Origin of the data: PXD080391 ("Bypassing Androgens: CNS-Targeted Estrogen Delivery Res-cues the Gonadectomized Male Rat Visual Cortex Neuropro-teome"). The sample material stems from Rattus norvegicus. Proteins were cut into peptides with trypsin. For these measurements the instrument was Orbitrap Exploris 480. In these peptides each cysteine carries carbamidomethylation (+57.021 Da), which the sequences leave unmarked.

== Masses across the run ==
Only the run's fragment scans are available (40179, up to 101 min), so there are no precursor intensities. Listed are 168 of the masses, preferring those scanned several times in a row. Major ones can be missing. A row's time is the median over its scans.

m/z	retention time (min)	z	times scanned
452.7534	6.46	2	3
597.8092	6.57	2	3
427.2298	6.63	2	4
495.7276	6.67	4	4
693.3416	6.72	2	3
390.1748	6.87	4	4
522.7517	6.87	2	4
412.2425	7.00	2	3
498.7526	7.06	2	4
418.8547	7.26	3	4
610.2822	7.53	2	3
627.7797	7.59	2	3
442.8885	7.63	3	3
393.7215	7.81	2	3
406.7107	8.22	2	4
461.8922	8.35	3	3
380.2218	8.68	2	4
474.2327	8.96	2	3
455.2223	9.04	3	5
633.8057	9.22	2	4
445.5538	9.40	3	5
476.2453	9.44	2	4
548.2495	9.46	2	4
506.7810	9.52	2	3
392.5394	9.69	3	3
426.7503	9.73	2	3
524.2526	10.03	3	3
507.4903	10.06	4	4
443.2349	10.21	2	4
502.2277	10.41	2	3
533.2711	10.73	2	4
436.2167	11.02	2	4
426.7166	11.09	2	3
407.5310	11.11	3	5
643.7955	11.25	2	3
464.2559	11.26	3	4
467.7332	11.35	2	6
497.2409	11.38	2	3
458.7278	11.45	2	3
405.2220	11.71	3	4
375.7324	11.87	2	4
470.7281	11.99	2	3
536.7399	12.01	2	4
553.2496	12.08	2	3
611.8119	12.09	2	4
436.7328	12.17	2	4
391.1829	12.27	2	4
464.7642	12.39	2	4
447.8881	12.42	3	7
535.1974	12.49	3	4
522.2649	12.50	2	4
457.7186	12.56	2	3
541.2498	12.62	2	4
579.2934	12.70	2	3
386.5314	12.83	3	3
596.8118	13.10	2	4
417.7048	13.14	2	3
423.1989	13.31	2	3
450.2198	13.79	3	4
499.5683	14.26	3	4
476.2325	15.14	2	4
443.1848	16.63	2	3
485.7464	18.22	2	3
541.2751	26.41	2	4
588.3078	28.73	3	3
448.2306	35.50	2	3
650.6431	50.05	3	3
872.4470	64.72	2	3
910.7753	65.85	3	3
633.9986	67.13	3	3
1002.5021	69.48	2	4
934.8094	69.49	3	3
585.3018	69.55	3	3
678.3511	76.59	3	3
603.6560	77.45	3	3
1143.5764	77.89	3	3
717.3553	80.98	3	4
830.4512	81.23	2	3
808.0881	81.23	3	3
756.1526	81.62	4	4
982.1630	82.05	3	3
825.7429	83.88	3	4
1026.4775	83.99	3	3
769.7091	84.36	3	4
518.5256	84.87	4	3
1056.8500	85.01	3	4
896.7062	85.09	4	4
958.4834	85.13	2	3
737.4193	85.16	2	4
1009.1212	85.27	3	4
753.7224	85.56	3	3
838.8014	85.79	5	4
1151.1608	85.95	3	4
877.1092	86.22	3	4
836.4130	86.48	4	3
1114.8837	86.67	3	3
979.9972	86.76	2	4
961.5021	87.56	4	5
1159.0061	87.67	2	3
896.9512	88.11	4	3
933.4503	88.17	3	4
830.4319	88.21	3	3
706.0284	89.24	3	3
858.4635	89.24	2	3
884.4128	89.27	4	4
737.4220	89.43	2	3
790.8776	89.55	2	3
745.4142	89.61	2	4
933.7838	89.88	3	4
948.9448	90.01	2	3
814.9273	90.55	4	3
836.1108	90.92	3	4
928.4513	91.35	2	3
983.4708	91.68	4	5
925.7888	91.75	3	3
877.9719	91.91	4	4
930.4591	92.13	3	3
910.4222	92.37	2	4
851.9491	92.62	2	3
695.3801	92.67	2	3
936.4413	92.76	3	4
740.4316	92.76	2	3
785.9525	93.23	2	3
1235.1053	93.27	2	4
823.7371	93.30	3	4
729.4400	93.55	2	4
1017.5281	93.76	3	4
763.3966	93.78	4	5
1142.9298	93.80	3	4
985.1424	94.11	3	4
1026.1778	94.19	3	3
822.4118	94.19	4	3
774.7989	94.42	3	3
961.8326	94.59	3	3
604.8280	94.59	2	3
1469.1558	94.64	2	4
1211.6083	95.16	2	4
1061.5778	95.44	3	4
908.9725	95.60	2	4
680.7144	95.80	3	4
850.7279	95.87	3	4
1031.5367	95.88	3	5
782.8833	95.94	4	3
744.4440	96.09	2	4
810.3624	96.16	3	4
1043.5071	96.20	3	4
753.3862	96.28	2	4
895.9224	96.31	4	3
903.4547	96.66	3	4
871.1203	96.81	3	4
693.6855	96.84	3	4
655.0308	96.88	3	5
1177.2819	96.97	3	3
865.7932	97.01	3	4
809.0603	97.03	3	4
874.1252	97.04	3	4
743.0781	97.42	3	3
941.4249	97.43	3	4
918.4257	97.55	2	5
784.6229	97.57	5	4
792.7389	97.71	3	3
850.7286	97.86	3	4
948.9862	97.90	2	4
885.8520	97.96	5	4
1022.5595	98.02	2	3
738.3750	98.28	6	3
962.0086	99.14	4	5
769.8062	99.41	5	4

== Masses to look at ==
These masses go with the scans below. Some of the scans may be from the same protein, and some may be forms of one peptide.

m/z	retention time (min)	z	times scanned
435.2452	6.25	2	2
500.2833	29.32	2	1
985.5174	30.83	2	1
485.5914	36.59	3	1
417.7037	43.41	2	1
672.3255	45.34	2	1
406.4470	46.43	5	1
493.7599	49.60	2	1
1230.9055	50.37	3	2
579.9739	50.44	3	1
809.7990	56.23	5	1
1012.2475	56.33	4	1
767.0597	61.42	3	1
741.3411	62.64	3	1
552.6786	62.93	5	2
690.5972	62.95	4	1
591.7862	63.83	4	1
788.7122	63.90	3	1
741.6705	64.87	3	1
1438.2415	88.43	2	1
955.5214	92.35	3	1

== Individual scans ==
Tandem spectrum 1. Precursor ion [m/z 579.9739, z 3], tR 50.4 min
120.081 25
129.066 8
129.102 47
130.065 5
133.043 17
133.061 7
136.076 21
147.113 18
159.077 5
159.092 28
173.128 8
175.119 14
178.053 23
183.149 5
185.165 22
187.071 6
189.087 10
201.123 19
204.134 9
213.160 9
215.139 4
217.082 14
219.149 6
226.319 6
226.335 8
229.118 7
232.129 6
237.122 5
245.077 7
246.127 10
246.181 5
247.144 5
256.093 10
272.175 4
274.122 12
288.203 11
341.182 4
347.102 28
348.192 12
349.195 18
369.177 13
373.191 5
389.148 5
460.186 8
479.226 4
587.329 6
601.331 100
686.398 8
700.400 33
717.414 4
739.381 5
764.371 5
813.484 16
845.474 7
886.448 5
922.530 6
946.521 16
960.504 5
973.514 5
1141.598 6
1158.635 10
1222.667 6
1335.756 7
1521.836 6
Fragment ions:
y1 +K: 147.11
y2 +V: 246.18
y5 +FGH: 587.33
y6 +V: 686.40
y8 +HV: 922.53
y11 +DGK: 1222.67
y12 +L: 1335.76
y13 +W: 1521.84
b2 +TD: 217.08
y1-H2O: 129.10
a2: 189.09
immonium F: 120.08
immonium W: 159.09
Top candidate: TDWLDGKHVVFGHVK
Probability correct: 99%
From: Peptidyl-prolyl cis-trans isomerase F, mitochondrial (Ppif, P29117)
Further peaks fit a co-eluting peptide: ADCLVPSEIR/2 at m/z 580.29, with y1 175.12, b2 187.07, y2 288.20, b3 347.10, b4 460.19, y5 601.33, y6 700.40, y7 813.48, y8 973.51

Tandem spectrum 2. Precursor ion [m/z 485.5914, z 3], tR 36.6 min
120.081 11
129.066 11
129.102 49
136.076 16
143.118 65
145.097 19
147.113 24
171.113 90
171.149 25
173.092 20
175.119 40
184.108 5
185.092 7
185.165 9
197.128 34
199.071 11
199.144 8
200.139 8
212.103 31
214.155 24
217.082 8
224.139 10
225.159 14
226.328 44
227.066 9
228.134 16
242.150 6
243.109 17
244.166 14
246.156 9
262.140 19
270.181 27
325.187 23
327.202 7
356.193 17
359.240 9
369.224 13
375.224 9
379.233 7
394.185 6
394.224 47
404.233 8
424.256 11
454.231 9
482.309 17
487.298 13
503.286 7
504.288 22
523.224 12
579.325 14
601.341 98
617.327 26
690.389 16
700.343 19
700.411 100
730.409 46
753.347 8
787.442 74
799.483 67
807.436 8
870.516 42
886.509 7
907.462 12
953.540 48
Fragment ions:
y1 +R: 175.12
y4 +SNK: 504.29
y6 +SV: 690.39
y7 +P: 787.44
y7^2+: 394.22
y8 +V: 886.51
y11^3+ +PNL: 404.23
b2-H2O: 227.07
a2: 217.08
Top candidate: EDPNLVPSVSNKR
Probability correct: 90%
From: Cytochrome c oxidase subunit 5B, mitochondrial (Cox5b, P12075)
Further peaks fit a co-eluting peptide: VAVVNQIAR/2 at m/z 485.30, with b2 171.11, y2 246.16, b3 270.18, y3 359.24, y4 487.30, y5 601.34, y6 700.41, y7 799.48, y8 870.52

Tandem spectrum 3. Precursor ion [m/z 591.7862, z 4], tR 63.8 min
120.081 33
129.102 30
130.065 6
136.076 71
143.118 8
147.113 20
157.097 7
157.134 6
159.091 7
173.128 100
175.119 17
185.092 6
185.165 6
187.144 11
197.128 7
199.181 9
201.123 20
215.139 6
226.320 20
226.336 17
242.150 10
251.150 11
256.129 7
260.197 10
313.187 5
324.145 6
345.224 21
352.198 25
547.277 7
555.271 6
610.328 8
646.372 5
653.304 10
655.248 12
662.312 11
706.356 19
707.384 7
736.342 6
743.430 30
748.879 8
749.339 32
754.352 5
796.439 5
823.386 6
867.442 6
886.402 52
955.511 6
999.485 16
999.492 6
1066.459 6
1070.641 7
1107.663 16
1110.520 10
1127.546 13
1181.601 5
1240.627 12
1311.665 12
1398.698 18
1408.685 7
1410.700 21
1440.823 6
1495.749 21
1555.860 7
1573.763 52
Fragment ions:
y1 +R: 175.12
y3 +LG: 345.22
y6 +DSD: 662.31
y7 +S: 749.34
y8 +H: 886.40
y9 +L: 999.49
y10 +Q: 1127.55
y11 +L: 1240.63
y12 +A: 1311.67
y13 +S: 1398.70
y14 +P: 1495.75
b2 +TL: 215.14
b3 +H: 352.20
b5 +WD: 653.30
b6 +T: 754.35
y10-NH3: 1110.52
y10-H2O^2+: 555.27
b2-H2O: 197.13
b6-H2O: 736.34
a2: 187.14
internal PSA: 256.13
internal ALQ: 313.19
immonium W: 159.09
Top candidate: TLHWDTDPSALQLHSDSDLGR
Probability correct: 99%
From: Cytoplasmic dynein 1 intermediate chain 2 (Dync1i2, Q62871)

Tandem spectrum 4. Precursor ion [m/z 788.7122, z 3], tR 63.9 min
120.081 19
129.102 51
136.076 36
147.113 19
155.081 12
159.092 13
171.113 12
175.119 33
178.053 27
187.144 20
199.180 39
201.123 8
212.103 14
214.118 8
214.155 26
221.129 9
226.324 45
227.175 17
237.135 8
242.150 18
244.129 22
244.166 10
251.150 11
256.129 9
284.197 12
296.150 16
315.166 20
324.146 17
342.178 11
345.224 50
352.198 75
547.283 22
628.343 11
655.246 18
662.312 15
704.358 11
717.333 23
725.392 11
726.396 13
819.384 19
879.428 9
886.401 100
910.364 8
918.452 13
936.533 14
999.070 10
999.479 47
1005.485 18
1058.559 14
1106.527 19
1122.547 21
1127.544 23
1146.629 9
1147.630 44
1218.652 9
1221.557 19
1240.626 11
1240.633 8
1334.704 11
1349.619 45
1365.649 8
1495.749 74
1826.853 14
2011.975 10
Same neutral mass as scan 3, at another charge and at about the same time. Recurring here: that scan's y1, y3, y6, y8, y9, y10, y11 and y14.
Fragment ions:
y1 +R: 175.12
y3 +LG: 345.22
y5 +SD: 547.28
y6 +D: 662.31
y8 +HS: 886.40
y9 +L: 999.48
y10 +Q: 1127.54
y11 +L: 1240.63
y14 +PSA: 1495.75
y17 +DTD: 1826.85
y19^3+ +HW: 717.33
b3 +TLH: 352.20
b12: 1365.65
a2: 187.14
internal PSA: 256.13
immonium W: 159.09
Top candidate: TLHWDTDPSALQLHSDSDLGR
Probability correct: 99%
From: Cytoplasmic dynein 1 intermediate chain 2 (Dync1i2, Q62871)

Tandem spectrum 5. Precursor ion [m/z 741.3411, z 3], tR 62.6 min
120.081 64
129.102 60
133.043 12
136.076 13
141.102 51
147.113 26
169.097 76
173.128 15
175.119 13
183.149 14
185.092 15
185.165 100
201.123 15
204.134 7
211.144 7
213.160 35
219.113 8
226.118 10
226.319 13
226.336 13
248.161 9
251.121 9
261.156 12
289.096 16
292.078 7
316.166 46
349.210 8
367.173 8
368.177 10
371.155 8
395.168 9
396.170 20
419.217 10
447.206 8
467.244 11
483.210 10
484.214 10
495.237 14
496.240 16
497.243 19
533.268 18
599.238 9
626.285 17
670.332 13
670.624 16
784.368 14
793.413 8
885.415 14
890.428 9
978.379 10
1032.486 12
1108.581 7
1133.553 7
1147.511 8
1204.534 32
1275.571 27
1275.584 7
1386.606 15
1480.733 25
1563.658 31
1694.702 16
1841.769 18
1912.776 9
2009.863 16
Fragment ions:
y1 +K: 147.11
y2 +G: 204.13
y3 +G: 261.16
y6 +NGT: 533.27
y7 +H: 670.33
y8 +N: 784.37
y9 +T: 885.42
y10 +F: 1032.49
y11 +D: 1147.51
y12 +G: 1204.53
y13 +A: 1275.57
y15 +CQ: 1563.66
y16 +M: 1694.70
y17 +F: 1841.77
y19 +PA: 2009.86
y19^3+: 670.62
b2 +VI: 213.16
y1-H2O: 129.10
y14-NH3: 1386.61
a2: 185.17
internal PA-CO: 141.10
internal PA: 169.10
internal IP-CO: 183.15
internal IP: 211.14
internal AF: 219.11
internal CQ: 289.10
internal MC: 292.08
internal PAF: 316.17
internal PAFM: 447.21
immonium F: 120.08
immonium C(cam): 133.04
Top candidate: VIPAFMCQAGDFTNHNGTGGK
Probability correct: 99%
From: Peptidyl-prolyl cis-trans isomerase F, mitochondrial (Ppif, P29117)

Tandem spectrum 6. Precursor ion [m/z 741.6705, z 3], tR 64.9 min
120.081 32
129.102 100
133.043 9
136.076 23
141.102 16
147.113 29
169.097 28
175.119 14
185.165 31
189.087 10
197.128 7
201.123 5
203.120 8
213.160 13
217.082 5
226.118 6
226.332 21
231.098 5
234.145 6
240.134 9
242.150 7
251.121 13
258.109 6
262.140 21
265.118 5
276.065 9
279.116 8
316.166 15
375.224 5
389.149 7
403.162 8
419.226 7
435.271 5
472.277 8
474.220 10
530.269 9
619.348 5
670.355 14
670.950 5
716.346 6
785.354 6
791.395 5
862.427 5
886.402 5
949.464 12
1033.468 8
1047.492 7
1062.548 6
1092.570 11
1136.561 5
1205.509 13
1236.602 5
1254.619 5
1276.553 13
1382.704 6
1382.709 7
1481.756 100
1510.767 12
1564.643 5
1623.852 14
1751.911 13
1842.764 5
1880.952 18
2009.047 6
Relative to scan 5, the neutral mass is about 0.99 Da heavier. The peaks in common include scan 5's b2 and y1. Moved by the same mass: that scan's y8 to 785.35, y9 to 886.40, y10 to 1033.47, y12 to 1205.51, y13 to 1276.55.
Fragment ions:
y1 +K: 147.11
y5: 419.23
y8 +NHN[+0.9840]: 785.35
y9 +T: 886.40
y10 +F: 1033.47
y12 +GD: 1205.51
y13 +A: 1276.55
y15 +CQ: 1564.64
y17 +FM: 1842.76
y19^3+ +PA: 670.95
b2 +VI: 213.16
y1-H2O: 129.10
a2: 185.17
immonium F: 120.08
immonium C(cam): 133.04
Top candidate: VIPAFMCQAGDFTNHN[+0.9840]GTGGK
Probability correct: 80%
Could also be: VIPAFMCQAGDFTN[+0.9840]HNGTGGK (confidence 15%)
These differ only in where the modification sits.
From: Peptidyl-prolyl cis-trans isomerase F, mitochondrial (Ppif, P29117)

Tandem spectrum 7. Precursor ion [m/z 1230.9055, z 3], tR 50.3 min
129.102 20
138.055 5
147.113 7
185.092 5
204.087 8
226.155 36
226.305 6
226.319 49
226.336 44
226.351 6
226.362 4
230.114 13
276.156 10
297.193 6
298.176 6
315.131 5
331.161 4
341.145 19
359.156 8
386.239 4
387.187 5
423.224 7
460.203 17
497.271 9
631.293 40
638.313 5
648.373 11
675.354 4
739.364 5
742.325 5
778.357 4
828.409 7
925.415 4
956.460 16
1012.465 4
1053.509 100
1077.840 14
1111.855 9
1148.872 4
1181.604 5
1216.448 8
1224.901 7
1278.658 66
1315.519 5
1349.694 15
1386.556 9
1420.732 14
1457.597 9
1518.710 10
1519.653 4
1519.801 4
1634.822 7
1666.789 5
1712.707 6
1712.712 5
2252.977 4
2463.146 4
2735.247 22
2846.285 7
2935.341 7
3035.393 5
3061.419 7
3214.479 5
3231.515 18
Fragment ions:
y1 +K: 147.11
y2 +E: 276.16
y5 +PEE: 631.29
y11: 1278.66
y12 +A: 1349.69
y12^2+: 675.35
y13 +A: 1420.73
y14 +V: 1519.80
y15 +D: 1634.82
y27: 3035.39
y29 +PV: 3231.52
y30^2+ +T: 1666.79
b3 +ETQ: 359.16
b4 +T: 460.20
b8: 828.41
b9 +Q: 956.46
b10 +P: 1053.51
b11 +K: 1181.60
b25: 2735.25
y1-H2O: 129.10
y3-H2O: 387.19
y6-H2O: 742.33
y25-NH3: 2846.29
y29-NH3: 3214.48
b3-H2O: 341.15
b6-H2O: 638.31
b7-H2O: 739.36
b20-H2O: 2252.98
a3: 331.16
p-H2O^3+: 1224.90
internal PK: 226.16
internal TQ: 230.11
internal APK: 297.19
internal TPV: 298.18
internal PPVE: 423.22
internal PVTAQ: 497.27
internal PKPPVE: 648.37
Top candidate: ETQTPVTAQPKEDEEEEDDVAAPKPPVEPEEEK
Probability correct: 99%
From: Cytoplasmic dynein 1 intermediate chain 2 (Dync1i2, Q62871)

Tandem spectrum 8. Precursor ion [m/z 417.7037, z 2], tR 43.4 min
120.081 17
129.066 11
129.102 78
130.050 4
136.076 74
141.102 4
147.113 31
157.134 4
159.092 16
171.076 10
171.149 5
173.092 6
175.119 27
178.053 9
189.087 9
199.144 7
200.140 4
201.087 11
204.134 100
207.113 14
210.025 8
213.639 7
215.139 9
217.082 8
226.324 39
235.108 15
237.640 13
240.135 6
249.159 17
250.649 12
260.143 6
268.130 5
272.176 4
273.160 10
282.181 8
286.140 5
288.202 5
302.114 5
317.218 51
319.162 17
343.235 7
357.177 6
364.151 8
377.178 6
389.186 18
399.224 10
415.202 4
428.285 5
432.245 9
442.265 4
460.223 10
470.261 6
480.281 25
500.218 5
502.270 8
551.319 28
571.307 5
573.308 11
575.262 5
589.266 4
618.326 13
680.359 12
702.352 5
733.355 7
Compared with scan 1, the neutral mass is about 903.51 Da lighter. Shared peaks include scan 1's b2 and y1. Shifted by that mass: that scan's y11 to 319.16 (y3 here), y12 to 432.25 (y4 here), y13 to 618.33 (y5 here).
Fragment ions:
y1 +K: 147.11
y2 +G: 204.13
y3 +D: 319.16
y4 +L: 432.25
y5 +W: 618.33
y6 +D: 733.36
b2 +TD: 217.08
y1-H2O: 129.10
a2: 189.09
internal LDG: 286.14
immonium W: 159.09
Top candidate: TDWLDGK
Probability correct: 99%
From: Peptidyl-prolyl cis-trans isomerase F, mitochondrial (Ppif, P29117)
Further peaks fit a co-eluting peptide: MKEIAEAYLGK/3 at m/z 418.22, with b2 260.14, y3 317.22, b3 389.19, y4 480.28, b4 502.27, y5 551.32, b5 573.31, y6 680.36, b6 702.35

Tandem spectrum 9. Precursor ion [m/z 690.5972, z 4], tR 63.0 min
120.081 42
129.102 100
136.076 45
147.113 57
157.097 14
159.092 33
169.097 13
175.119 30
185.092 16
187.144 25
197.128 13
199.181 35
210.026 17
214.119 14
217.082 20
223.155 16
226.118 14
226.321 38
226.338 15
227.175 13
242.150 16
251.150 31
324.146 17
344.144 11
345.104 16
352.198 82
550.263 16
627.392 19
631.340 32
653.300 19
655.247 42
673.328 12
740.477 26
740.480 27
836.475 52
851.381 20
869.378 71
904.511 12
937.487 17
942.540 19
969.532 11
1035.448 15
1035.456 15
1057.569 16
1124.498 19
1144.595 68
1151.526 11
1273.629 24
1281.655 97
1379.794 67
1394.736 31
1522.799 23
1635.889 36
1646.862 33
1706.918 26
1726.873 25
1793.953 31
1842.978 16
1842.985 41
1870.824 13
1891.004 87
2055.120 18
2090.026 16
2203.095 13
Relative to scan 3, this peptide measures about 395.24 Da heavier. Shared peaks include scan 3's b3 and b5. Shifted by that mass: scan 3's y3 to 740.48 (y7 here), y6 to 1057.57 (y10 here), y7 to 1144.60 (y11 here), y8 to 1281.66 (y12 here), y9 to 1394.74 (y13 here).
Fragment ions:
y1 +K: 147.11
y6: 627.39
y7 +L: 740.48
y9 +SD: 942.54
y10 +D: 1057.57
y11 +S: 1144.60
y12 +H: 1281.66
y13 +L: 1394.74
y14 +Q: 1522.80
y15 +L: 1635.89
y16 +A: 1706.92
y17 +S: 1793.95
y18 +P: 1891.00
b3 +TLH: 352.20
b5 +WD: 653.30
b7 +TD: 869.38
b10 +PSA: 1124.50
y1-H2O: 129.10
y18-NH3^2+: 937.49
b2-H2O: 197.13
b9-H2O: 1035.46
a2: 187.14
internal PS-CO: 157.10
internal PS: 185.09
internal DT: 217.08
internal LH-CO: 223.16
internal LQ: 242.15
internal LH: 251.15
internal HW: 324.15
immonium W: 159.09
Top candidate: TLHWDTDPSALQLHSDSDLGRGPIK
Probability correct: 99%
From: Cytoplasmic dynein 1 intermediate chain 2 (Dync1i2, Q62871)

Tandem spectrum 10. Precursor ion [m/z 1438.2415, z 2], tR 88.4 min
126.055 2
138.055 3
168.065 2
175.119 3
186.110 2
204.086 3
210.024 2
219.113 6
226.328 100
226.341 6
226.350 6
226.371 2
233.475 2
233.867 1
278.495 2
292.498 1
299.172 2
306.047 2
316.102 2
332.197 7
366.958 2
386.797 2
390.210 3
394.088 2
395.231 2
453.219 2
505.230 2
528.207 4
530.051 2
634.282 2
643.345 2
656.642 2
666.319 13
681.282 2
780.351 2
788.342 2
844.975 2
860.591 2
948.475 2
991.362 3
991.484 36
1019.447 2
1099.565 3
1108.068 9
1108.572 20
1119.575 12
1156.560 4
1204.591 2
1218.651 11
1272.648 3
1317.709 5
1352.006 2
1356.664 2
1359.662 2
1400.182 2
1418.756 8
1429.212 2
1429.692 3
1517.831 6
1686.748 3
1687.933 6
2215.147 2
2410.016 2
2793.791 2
Fragment ions:
y1 +R: 175.12
y3 +TN: 390.21
y5 +FE: 666.32
y8 +PID: 991.48
y9 +K: 1119.58
y10 +V: 1218.65
y11 +V: 1317.71
y12 +T: 1418.76
y13 +V: 1517.83
y15 +GL: 1687.93
y20: 2215.15
y20^2+: 1108.07
y23^2+ +LTD: 1272.65
b2 +FA: 219.11
b3 +I: 332.20
y20-NH3^2+: 1099.57
b6-H2O: 643.35
internal IDFE: 505.23
internal PNSND: 528.21
y20^2+ M+1: 1108.57
Top candidate: FAILTDPNSNDGLVTVVKPIDFETNR
Probability correct: 99%
From: Cadherin-2 (Cdh2, Q9Z1Y3)

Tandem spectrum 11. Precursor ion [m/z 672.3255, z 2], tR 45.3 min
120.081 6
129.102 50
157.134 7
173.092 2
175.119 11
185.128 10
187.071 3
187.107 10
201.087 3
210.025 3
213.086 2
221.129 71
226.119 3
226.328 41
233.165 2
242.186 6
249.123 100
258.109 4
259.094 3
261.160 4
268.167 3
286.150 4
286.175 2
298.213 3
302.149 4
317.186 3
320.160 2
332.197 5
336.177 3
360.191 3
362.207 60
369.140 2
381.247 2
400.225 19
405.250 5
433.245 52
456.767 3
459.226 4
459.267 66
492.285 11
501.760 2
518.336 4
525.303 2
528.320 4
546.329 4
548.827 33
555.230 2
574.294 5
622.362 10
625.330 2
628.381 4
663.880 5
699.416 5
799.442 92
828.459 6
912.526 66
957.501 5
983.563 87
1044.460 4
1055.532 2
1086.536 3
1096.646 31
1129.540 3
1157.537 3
Fragment ions:
y2 +PA: 187.11
y6: 628.38
y7 +A: 699.42
y8 +E: 828.46
y9 +E: 957.50
y10 +E: 1086.54
b2 +AD: 187.07
b3 +A: 258.11
b10: 1044.46
b11 +I: 1157.54
b4-H2O: 369.14
Top candidate: ADAEEEAATRIPA
Probability correct: 90%
From: Cytoplasmic dynein 1 intermediate chain 2 (Dync1i2, Q62871)

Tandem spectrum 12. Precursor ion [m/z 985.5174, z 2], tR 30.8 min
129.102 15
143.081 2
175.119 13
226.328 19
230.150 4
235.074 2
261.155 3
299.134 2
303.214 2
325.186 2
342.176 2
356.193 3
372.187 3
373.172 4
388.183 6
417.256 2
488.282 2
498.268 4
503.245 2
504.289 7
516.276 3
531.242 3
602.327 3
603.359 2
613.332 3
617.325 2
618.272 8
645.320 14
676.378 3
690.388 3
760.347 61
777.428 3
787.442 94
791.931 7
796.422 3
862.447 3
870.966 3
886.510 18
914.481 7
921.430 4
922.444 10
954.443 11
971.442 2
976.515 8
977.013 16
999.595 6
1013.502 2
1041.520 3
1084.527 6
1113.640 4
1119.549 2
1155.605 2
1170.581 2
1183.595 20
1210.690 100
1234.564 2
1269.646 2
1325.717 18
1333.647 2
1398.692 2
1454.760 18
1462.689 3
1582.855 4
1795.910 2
Against scan 2, the neutral mass is about 515.27 Da heavier. The peaks in common include scan 2's y1, y4, y6, y7 and y8.
Fragment ions:
y1 +R: 175.12
y2 +K: 303.21
y3 +N: 417.26
y4 +S: 504.29
y5 +V: 603.36
y6 +S: 690.39
y7 +P: 787.44
y8 +V: 886.51
y9 +L: 999.60
y10 +N: 1113.64
y11 +P: 1210.69
y12 +D: 1325.72
y13 +E: 1454.76
y14 +K: 1582.86
y14^2+: 791.93
y16^2+ +GT: 870.97
y17^2+ +S: 914.48
b2 +AA: 143.08
b5 +SGT: 388.18
b6 +K: 516.28
b7 +E: 645.32
b8 +D: 760.35
b10 +PN: 971.44
b11 +L: 1084.53
b12 +V: 1183.60
b18: 1795.91
y16-NH3^2+: 862.45
b6-H2O: 498.27
a6: 488.28
a7: 617.33
a12: 1155.61
p-H2O^2+: 976.52
p-NH3^2+: 977.01
internal TK: 230.15
internal PNL: 325.19
internal KED: 373.17
internal PSVSNK: 613.33
Top candidate: AASGTKEDPNLVPSVSNKR
Probability correct: 99%
From: Cytochrome c oxidase subunit 5B, mitochondrial (Cox5b, P12075)

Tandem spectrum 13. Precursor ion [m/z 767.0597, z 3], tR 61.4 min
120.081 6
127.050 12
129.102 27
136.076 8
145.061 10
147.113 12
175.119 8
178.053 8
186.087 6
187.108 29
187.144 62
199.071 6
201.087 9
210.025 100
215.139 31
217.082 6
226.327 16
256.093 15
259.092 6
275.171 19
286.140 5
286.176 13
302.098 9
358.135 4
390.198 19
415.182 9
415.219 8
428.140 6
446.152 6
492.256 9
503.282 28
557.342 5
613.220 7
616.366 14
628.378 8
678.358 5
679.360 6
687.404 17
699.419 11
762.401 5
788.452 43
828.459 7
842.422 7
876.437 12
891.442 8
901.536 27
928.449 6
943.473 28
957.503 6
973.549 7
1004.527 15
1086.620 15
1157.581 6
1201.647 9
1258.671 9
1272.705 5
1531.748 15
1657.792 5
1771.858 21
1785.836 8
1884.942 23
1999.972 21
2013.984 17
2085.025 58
Compared with scan 11, this peptide measures about 955.52 Da heavier. Recurring here: that scan's y2, y6, y7, y8 and y9. Shifted by that mass: that scan's b10 to 1999.97 (b19 here).
Fragment ions:
y2 +PA: 187.11
y5 +TRI: 557.34
y6 +A: 628.38
y7 +A: 699.42
y8 +E: 828.46
y9 +E: 957.50
y11 +AE: 1157.58
y17: 1771.86
y18 +I: 1884.94
y19 +E: 2013.98
y20 +A: 2085.03
b2 +TL: 215.14
b3 +A: 286.18
b4 +E: 415.22
b19: 1999.97
a2: 187.14
Top candidate: TLAEINASRADAEEEAATRIPA
Probability correct: 90%
From: Cytoplasmic dynein 1 intermediate chain 2 (Dync1i2, Q62871)
Further peaks fit a co-eluting peptide: GSEGDGQITAILDQK/2 at m/z 766.38, with b2 145.06, y1 147.11, y2 275.17, y3 390.20, b5 446.15, y4 503.28, y5 616.37, y6 687.40, y7 788.45, y8 901.54, y10 1086.62, y11 1201.65, y12 1258.67

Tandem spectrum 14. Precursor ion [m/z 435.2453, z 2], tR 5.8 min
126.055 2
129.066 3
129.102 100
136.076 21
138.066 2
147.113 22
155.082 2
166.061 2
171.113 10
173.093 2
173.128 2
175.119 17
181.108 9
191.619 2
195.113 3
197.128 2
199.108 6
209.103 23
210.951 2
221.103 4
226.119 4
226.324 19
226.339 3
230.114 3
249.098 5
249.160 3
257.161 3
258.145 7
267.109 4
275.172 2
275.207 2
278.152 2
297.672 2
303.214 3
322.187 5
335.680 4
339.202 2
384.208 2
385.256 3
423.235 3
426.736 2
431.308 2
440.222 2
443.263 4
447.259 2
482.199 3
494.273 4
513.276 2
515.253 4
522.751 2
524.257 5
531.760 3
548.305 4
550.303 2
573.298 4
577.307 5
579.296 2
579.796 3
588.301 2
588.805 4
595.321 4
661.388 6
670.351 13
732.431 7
Fragment ions:
y1 +K: 147.11
y2 +Q: 275.17
y5 +SSV: 548.31
y6 +L: 661.39
y7 +A: 732.43
b2 +HA: 209.10
b3 +L: 322.19
b6 +SSV: 595.32
y1-H2O: 129.10
y2-H2O: 257.16
y2-NH3: 258.15
y4-H2O: 443.26
b6-H2O: 577.31
a2: 181.11
p-NH3^2+: 426.74
Top candidate: HALSSVQK
Probability correct: 99%
From: PDZ domain containing 7 (Pdzd7, D4AAZ9)

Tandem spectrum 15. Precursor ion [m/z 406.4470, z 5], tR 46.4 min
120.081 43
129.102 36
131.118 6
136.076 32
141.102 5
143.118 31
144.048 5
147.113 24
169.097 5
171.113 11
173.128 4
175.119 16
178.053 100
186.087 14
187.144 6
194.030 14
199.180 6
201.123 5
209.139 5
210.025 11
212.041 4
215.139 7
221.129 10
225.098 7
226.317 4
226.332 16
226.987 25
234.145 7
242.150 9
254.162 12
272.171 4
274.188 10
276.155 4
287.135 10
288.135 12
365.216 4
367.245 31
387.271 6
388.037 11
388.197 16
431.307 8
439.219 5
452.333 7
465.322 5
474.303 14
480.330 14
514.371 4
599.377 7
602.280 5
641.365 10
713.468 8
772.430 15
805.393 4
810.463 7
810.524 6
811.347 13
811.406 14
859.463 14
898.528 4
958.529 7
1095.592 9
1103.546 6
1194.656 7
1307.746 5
Fragment ions:
y1 +K: 147.11
y3 +KR: 431.31
y6 +PED: 772.43
y7 +S: 859.46
y8 +V: 958.53
y9 +H: 1095.59
y10 +V: 1194.66
y11 +L: 1307.75
b2 +RP: 254.16
b3 +L: 367.25
b4 +I: 480.33
y1-H2O: 129.10
b3-H2O^2+: 175.12
a4: 452.33
Top candidate: RPLILQLVHVSPEDKRK
Probability correct: 99%
From: Dynamin-1-like protein (Dnm1l, O35303)

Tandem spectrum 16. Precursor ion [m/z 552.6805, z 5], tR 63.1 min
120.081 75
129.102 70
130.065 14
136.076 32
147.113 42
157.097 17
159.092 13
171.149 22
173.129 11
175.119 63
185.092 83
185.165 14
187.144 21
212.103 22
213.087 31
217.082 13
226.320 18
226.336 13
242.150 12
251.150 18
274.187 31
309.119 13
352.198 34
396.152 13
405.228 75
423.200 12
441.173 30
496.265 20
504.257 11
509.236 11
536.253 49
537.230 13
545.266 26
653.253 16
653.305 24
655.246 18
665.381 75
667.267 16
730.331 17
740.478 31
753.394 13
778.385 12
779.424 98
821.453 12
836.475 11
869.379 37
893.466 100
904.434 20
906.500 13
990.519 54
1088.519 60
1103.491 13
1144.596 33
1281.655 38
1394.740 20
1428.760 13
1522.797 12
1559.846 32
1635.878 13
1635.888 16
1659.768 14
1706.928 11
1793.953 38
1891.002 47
Same neutral mass as scan 9, in a different charge state and at about the same time. Shared peaks include scan 9's y11, y12, y13, y14, y15, y16, y17 and y18.
Fragment ions:
y1 +K: 147.11
y7: 740.48
y11: 1144.60
y12 +H: 1281.66
y13 +L: 1394.74
y14 +Q: 1522.80
y15 +L: 1635.88
y16 +A: 1706.93
y17 +S: 1793.95
y18 +P: 1891.00
b3 +TLH: 352.20
b5 +WD: 653.31
b7 +TD: 869.38
y1-H2O: 129.10
y14-NH3^2+: 753.39
a2: 187.14
immonium W: 159.09
Top candidate: TLHWDTDPSALQLHSDSDLGRGPIK
Probability correct: 99%
From: Cytoplasmic dynein 1 intermediate chain 2 (Dync1i2, Q62871)
Further peaks fit a co-eluting peptide: DPNNLFMVR/2 at m/z 553.28, with y1 175.12, b2 213.09, y2 274.19, y3 405.23, b4 441.17, y5 665.38, y6 779.42, y7 893.47, y8 990.52

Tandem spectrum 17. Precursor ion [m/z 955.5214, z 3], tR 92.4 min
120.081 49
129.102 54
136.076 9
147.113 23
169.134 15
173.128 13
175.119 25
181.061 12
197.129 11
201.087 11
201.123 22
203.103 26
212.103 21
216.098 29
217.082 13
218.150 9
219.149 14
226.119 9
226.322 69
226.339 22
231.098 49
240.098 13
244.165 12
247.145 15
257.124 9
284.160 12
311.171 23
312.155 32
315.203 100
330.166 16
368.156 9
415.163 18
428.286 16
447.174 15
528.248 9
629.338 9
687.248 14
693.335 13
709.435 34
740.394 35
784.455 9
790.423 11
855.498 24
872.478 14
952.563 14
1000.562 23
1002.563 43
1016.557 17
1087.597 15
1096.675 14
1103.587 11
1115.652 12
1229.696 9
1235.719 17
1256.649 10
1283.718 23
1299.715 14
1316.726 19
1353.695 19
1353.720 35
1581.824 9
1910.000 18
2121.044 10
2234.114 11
Fragment ions:
y1 +K: 147.11
y2 +P: 244.17
y7: 740.39
y13: 1353.72
y15 +DL: 1581.82
b2 +VF: 247.15
y1-H2O: 129.10
b5-NH3: 528.25
a2: 219.15
immonium F: 120.08
Top candidate: VFSPNVVNLTLVDLPGMTKVPVGDQPK
Probability correct: 90%
From: Dynamin-1-like protein (Dnm1l, O35303)
Further peaks fit a co-eluting peptide: TETDFSNLFAQDLLPAK/2 at m/z 955.47, with y2 218.15, b2 231.10, y3 315.20, y4 428.29, b4 447.17, y7 784.46, y8 855.50, y9 1002.56, y10 1115.65, y12 1316.73

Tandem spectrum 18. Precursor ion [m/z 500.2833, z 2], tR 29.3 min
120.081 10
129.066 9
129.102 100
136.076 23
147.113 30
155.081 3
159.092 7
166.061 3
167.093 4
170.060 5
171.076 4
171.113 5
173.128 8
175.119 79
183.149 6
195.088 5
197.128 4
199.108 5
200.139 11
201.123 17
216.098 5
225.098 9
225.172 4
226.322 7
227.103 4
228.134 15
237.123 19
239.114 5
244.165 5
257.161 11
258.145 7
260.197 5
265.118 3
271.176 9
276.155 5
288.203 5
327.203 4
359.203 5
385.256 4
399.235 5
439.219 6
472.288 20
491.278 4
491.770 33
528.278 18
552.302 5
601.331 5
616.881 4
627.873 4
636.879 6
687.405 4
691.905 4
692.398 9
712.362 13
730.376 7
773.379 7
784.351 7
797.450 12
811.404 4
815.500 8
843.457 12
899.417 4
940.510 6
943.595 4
Fragment ions:
y1 +R: 175.12
y2 +L: 288.20
y4 +PS: 472.29
y5 +E: 601.33
y6 +E: 730.38
y7 +L: 843.46
b3 +RLE: 399.24
b4 +E: 528.28
b6 +PS: 712.36
y2-NH3: 271.18
y4-NH3^2+: 228.13
p-H2O^2+: 491.28
p-NH3^2+: 491.77
Top candidate: RLEEPSLR
Probability correct: 99%
From: Dynamin-1-like protein (Dnm1l, O35303)

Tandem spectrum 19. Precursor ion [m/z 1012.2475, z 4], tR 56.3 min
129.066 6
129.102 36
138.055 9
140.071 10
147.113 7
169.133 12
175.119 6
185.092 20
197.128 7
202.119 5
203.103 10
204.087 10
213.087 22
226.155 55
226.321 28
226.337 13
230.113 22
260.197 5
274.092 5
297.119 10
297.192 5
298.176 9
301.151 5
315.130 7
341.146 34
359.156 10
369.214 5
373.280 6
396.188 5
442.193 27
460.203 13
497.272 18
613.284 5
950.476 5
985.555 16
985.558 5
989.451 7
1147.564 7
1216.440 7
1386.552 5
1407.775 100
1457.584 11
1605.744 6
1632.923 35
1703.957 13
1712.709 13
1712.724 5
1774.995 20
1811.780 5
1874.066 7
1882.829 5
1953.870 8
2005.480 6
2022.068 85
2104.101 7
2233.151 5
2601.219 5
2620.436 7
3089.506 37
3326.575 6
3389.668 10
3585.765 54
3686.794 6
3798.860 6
Fragment ions:
y1 +K: 147.11
y2 +L: 260.20
y3 +I: 373.28
y8: 985.56
y12: 1407.78
y14 +PK: 1632.92
y15 +A: 1703.96
y16 +A: 1775.00
y17 +V: 1874.07
y19 +DD: 2104.10
y20 +E: 2233.15
y27: 3089.51
y30 +TAQ: 3389.67
y32 +PV: 3585.77
y33 +T: 3686.79
b3 +ETQ: 359.16
b4 +T: 460.20
y1-H2O: 129.10
b2-H2O: 213.09
b3-H2O: 341.15
b4-H2O: 442.19
a2: 203.10
internal PV-CO: 169.13
internal PV: 197.13
internal TQ-CO: 202.12
internal PK: 226.16
internal TQ: 230.11
internal APK: 297.19
internal TPV: 298.18
internal TAQ: 301.15
internal PVTA: 369.21
internal PVTAQ: 497.27
internal PEEEK: 613.28
Top candidate: ETQTPVTAQPKEDEEEEDDVAAPKPPVEPEEEKILK as its M+1 isotope
Probability correct: 90%
From: Cytoplasmic dynein 1 intermediate chain 2 (Dync1i2, Q62871)

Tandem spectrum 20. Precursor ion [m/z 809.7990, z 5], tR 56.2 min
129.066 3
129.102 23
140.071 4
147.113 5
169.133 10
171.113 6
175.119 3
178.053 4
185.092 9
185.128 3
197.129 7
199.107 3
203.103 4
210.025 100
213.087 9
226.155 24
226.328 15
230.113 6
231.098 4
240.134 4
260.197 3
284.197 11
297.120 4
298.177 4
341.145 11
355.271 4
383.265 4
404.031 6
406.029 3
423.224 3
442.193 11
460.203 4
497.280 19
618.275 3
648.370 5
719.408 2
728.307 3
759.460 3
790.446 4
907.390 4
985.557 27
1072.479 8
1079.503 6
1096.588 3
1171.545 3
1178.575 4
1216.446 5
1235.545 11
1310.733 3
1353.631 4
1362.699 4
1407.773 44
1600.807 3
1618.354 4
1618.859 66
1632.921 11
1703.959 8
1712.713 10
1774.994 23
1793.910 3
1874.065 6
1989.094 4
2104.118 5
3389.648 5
Compared with scan 7, the neutral mass is about 354.26 Da heavier. The peaks in common include scan 7's b4 and y1. Moved by the same mass: scan 7's y5 to 985.56 (y8 here), y11 to 1632.92 (y14 here), y12 to 1703.96 (y15 here), y13 to 1774.99 (y16 here), y14 to 1874.07 (y17 here).
Fragment ions:
y1 +K: 147.11
y2 +L: 260.20
y6: 759.46
y8 +PE: 985.56
y12: 1407.77
y14 +PK: 1632.92
y15 +A: 1703.96
y16 +A: 1774.99
y17 +V: 1874.07
y18 +D: 1989.09
y19 +D: 2104.12
y30: 3389.65
b2 +ET: 231.10
b4 +QT: 460.20
y1-H2O: 129.10
y3-H2O: 355.27
y9-H2O: 1096.59
b2-H2O: 213.09
b3-H2O: 341.15
b4-H2O: 442.19
a2: 203.10
internal AAP: 240.13
internal TPV: 298.18
internal PPVE: 423.22
internal PKPPVE: 648.37
internal PKEDEE: 728.31
Top candidate: ETQTPVTAQPKEDEEEEDDVAAPKPPVEPEEEKILK
Probability correct: 90%
From: Cytoplasmic dynein 1 intermediate chain 2 (Dync1i2, Q62871)

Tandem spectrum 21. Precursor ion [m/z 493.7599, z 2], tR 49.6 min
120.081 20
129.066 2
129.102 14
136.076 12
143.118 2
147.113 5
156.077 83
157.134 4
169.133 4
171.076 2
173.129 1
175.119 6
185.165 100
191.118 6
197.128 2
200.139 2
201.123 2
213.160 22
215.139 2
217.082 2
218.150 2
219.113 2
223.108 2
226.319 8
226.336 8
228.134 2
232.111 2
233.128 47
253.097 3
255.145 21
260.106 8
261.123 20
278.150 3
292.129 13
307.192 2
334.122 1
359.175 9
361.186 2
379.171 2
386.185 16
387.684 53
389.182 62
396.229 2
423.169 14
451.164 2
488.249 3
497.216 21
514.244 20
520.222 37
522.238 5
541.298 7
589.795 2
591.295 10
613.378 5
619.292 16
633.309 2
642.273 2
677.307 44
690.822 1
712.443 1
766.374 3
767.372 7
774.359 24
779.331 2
Fragment ions:
y1 +H: 156.08
y2 +V: 255.15
y3 +M: 386.19
y4 +Q: 514.24
y5 +Y: 677.31
y6 +P: 774.36
y6^2+: 387.68
b2 +LV: 213.16
y4-NH3: 497.22
y6-NH3^2+: 379.17
a2: 185.17
internal VP-CO: 169.13
internal VP: 197.13
internal QM-CO: 232.11
internal PY-CO: 233.13
internal QM: 260.11
internal PY: 261.12
internal YQ: 292.13
internal QMV: 359.18
internal PYQ: 389.18
internal YQM: 423.17
internal VPYQ: 488.25
internal PYQM: 520.22
internal YQMV: 522.24
internal PYQMV: 619.29
immonium Y: 136.08
Top candidate: LVPYQMVH
Probability correct: 99%
From: Cytochrome c oxidase subunit 5B, mitochondrial (Cox5b, P12075)

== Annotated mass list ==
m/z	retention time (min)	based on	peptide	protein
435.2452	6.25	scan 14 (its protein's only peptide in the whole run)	HALSSVQK	Pdzd7 (rests on one peptide)
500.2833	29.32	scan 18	RLEEPSLR	Dnm1l
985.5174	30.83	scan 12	AASGTKEDPNLVPSVSNKR	Cox5b
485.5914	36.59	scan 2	EDPNLVPSVSNKR	Cox5b
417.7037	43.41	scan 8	TDWLDGK	Ppif
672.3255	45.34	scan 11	ADAEEEAATRIPA	Dync1i2
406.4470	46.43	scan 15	RPLILQLVHVSPEDKRK	Dnm1l
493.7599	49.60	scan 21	LVPYQMVH	Cox5b
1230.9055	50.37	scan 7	ETQTPVTAQPKEDEEEEDDVAAPKPPVEPEEEK	Dync1i2
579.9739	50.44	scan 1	TDWLDGKHVVFGHVK	Ppif
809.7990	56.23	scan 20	ETQTPVTAQPKEDEEEEDDVAAPKPPVEPEEEKILK	Dync1i2
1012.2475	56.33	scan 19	ETQTPVTAQPKEDEEEEDDVAAPKPPVEPEEEKILK as its M+1 isotope	Dync1i2
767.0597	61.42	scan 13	TLAEINASRADAEEEAATRIPA	Dync1i2
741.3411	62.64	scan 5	VIPAFMCQAGDFTNHNGTGGK	Ppif
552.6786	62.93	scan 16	TLHWDTDPSALQLHSDSDLGRGPIK	Dync1i2
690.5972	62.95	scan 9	TLHWDTDPSALQLHSDSDLGRGPIK	Dync1i2
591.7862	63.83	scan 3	TLHWDTDPSALQLHSDSDLGR	Dync1i2
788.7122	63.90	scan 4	TLHWDTDPSALQLHSDSDLGR	Dync1i2
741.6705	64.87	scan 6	VIPAFMCQAGDFTNHN[+0.9840]GTGGK (site uncertain)	Ppif
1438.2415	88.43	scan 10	FAILTDPNSNDGLVTVVKPIDFETNR	Cdh2
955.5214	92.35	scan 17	VFSPNVVNLTLVDLPGMTKVPVGDQPK	Dnm1l

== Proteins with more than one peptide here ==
- Scans 1, 5, 6 and 8: 3 peptides of Peptidyl-prolyl cis-trans isomerase F, mitochondrial (Ppif, P29117). These scans cover residues 97-117 and 160-174 of its 206 residues.
- Scans 2, 12 and 21: 3 peptides of Cytochrome c oxidase subunit 5B, mitochondrial (Cox5b, P12075). These scans cover residues 69-87 and 122-129 of its 129 residues.
- Scans 3, 4, 7, 9, 11, 13, 16, 19 and 20: 6 peptides of Cytoplasmic dynein 1 intermediate chain 2 (Dync1i2, Q62871). These scans cover residues 113-137, 159-194 and 617-638 of its 638 residues.
- Scans 15, 17 and 18: 3 peptides of Dynamin-1-like protein (Dnm1l, O35303). These scans cover residues 61-77, 147-173 and 436-443 of its 755 residues.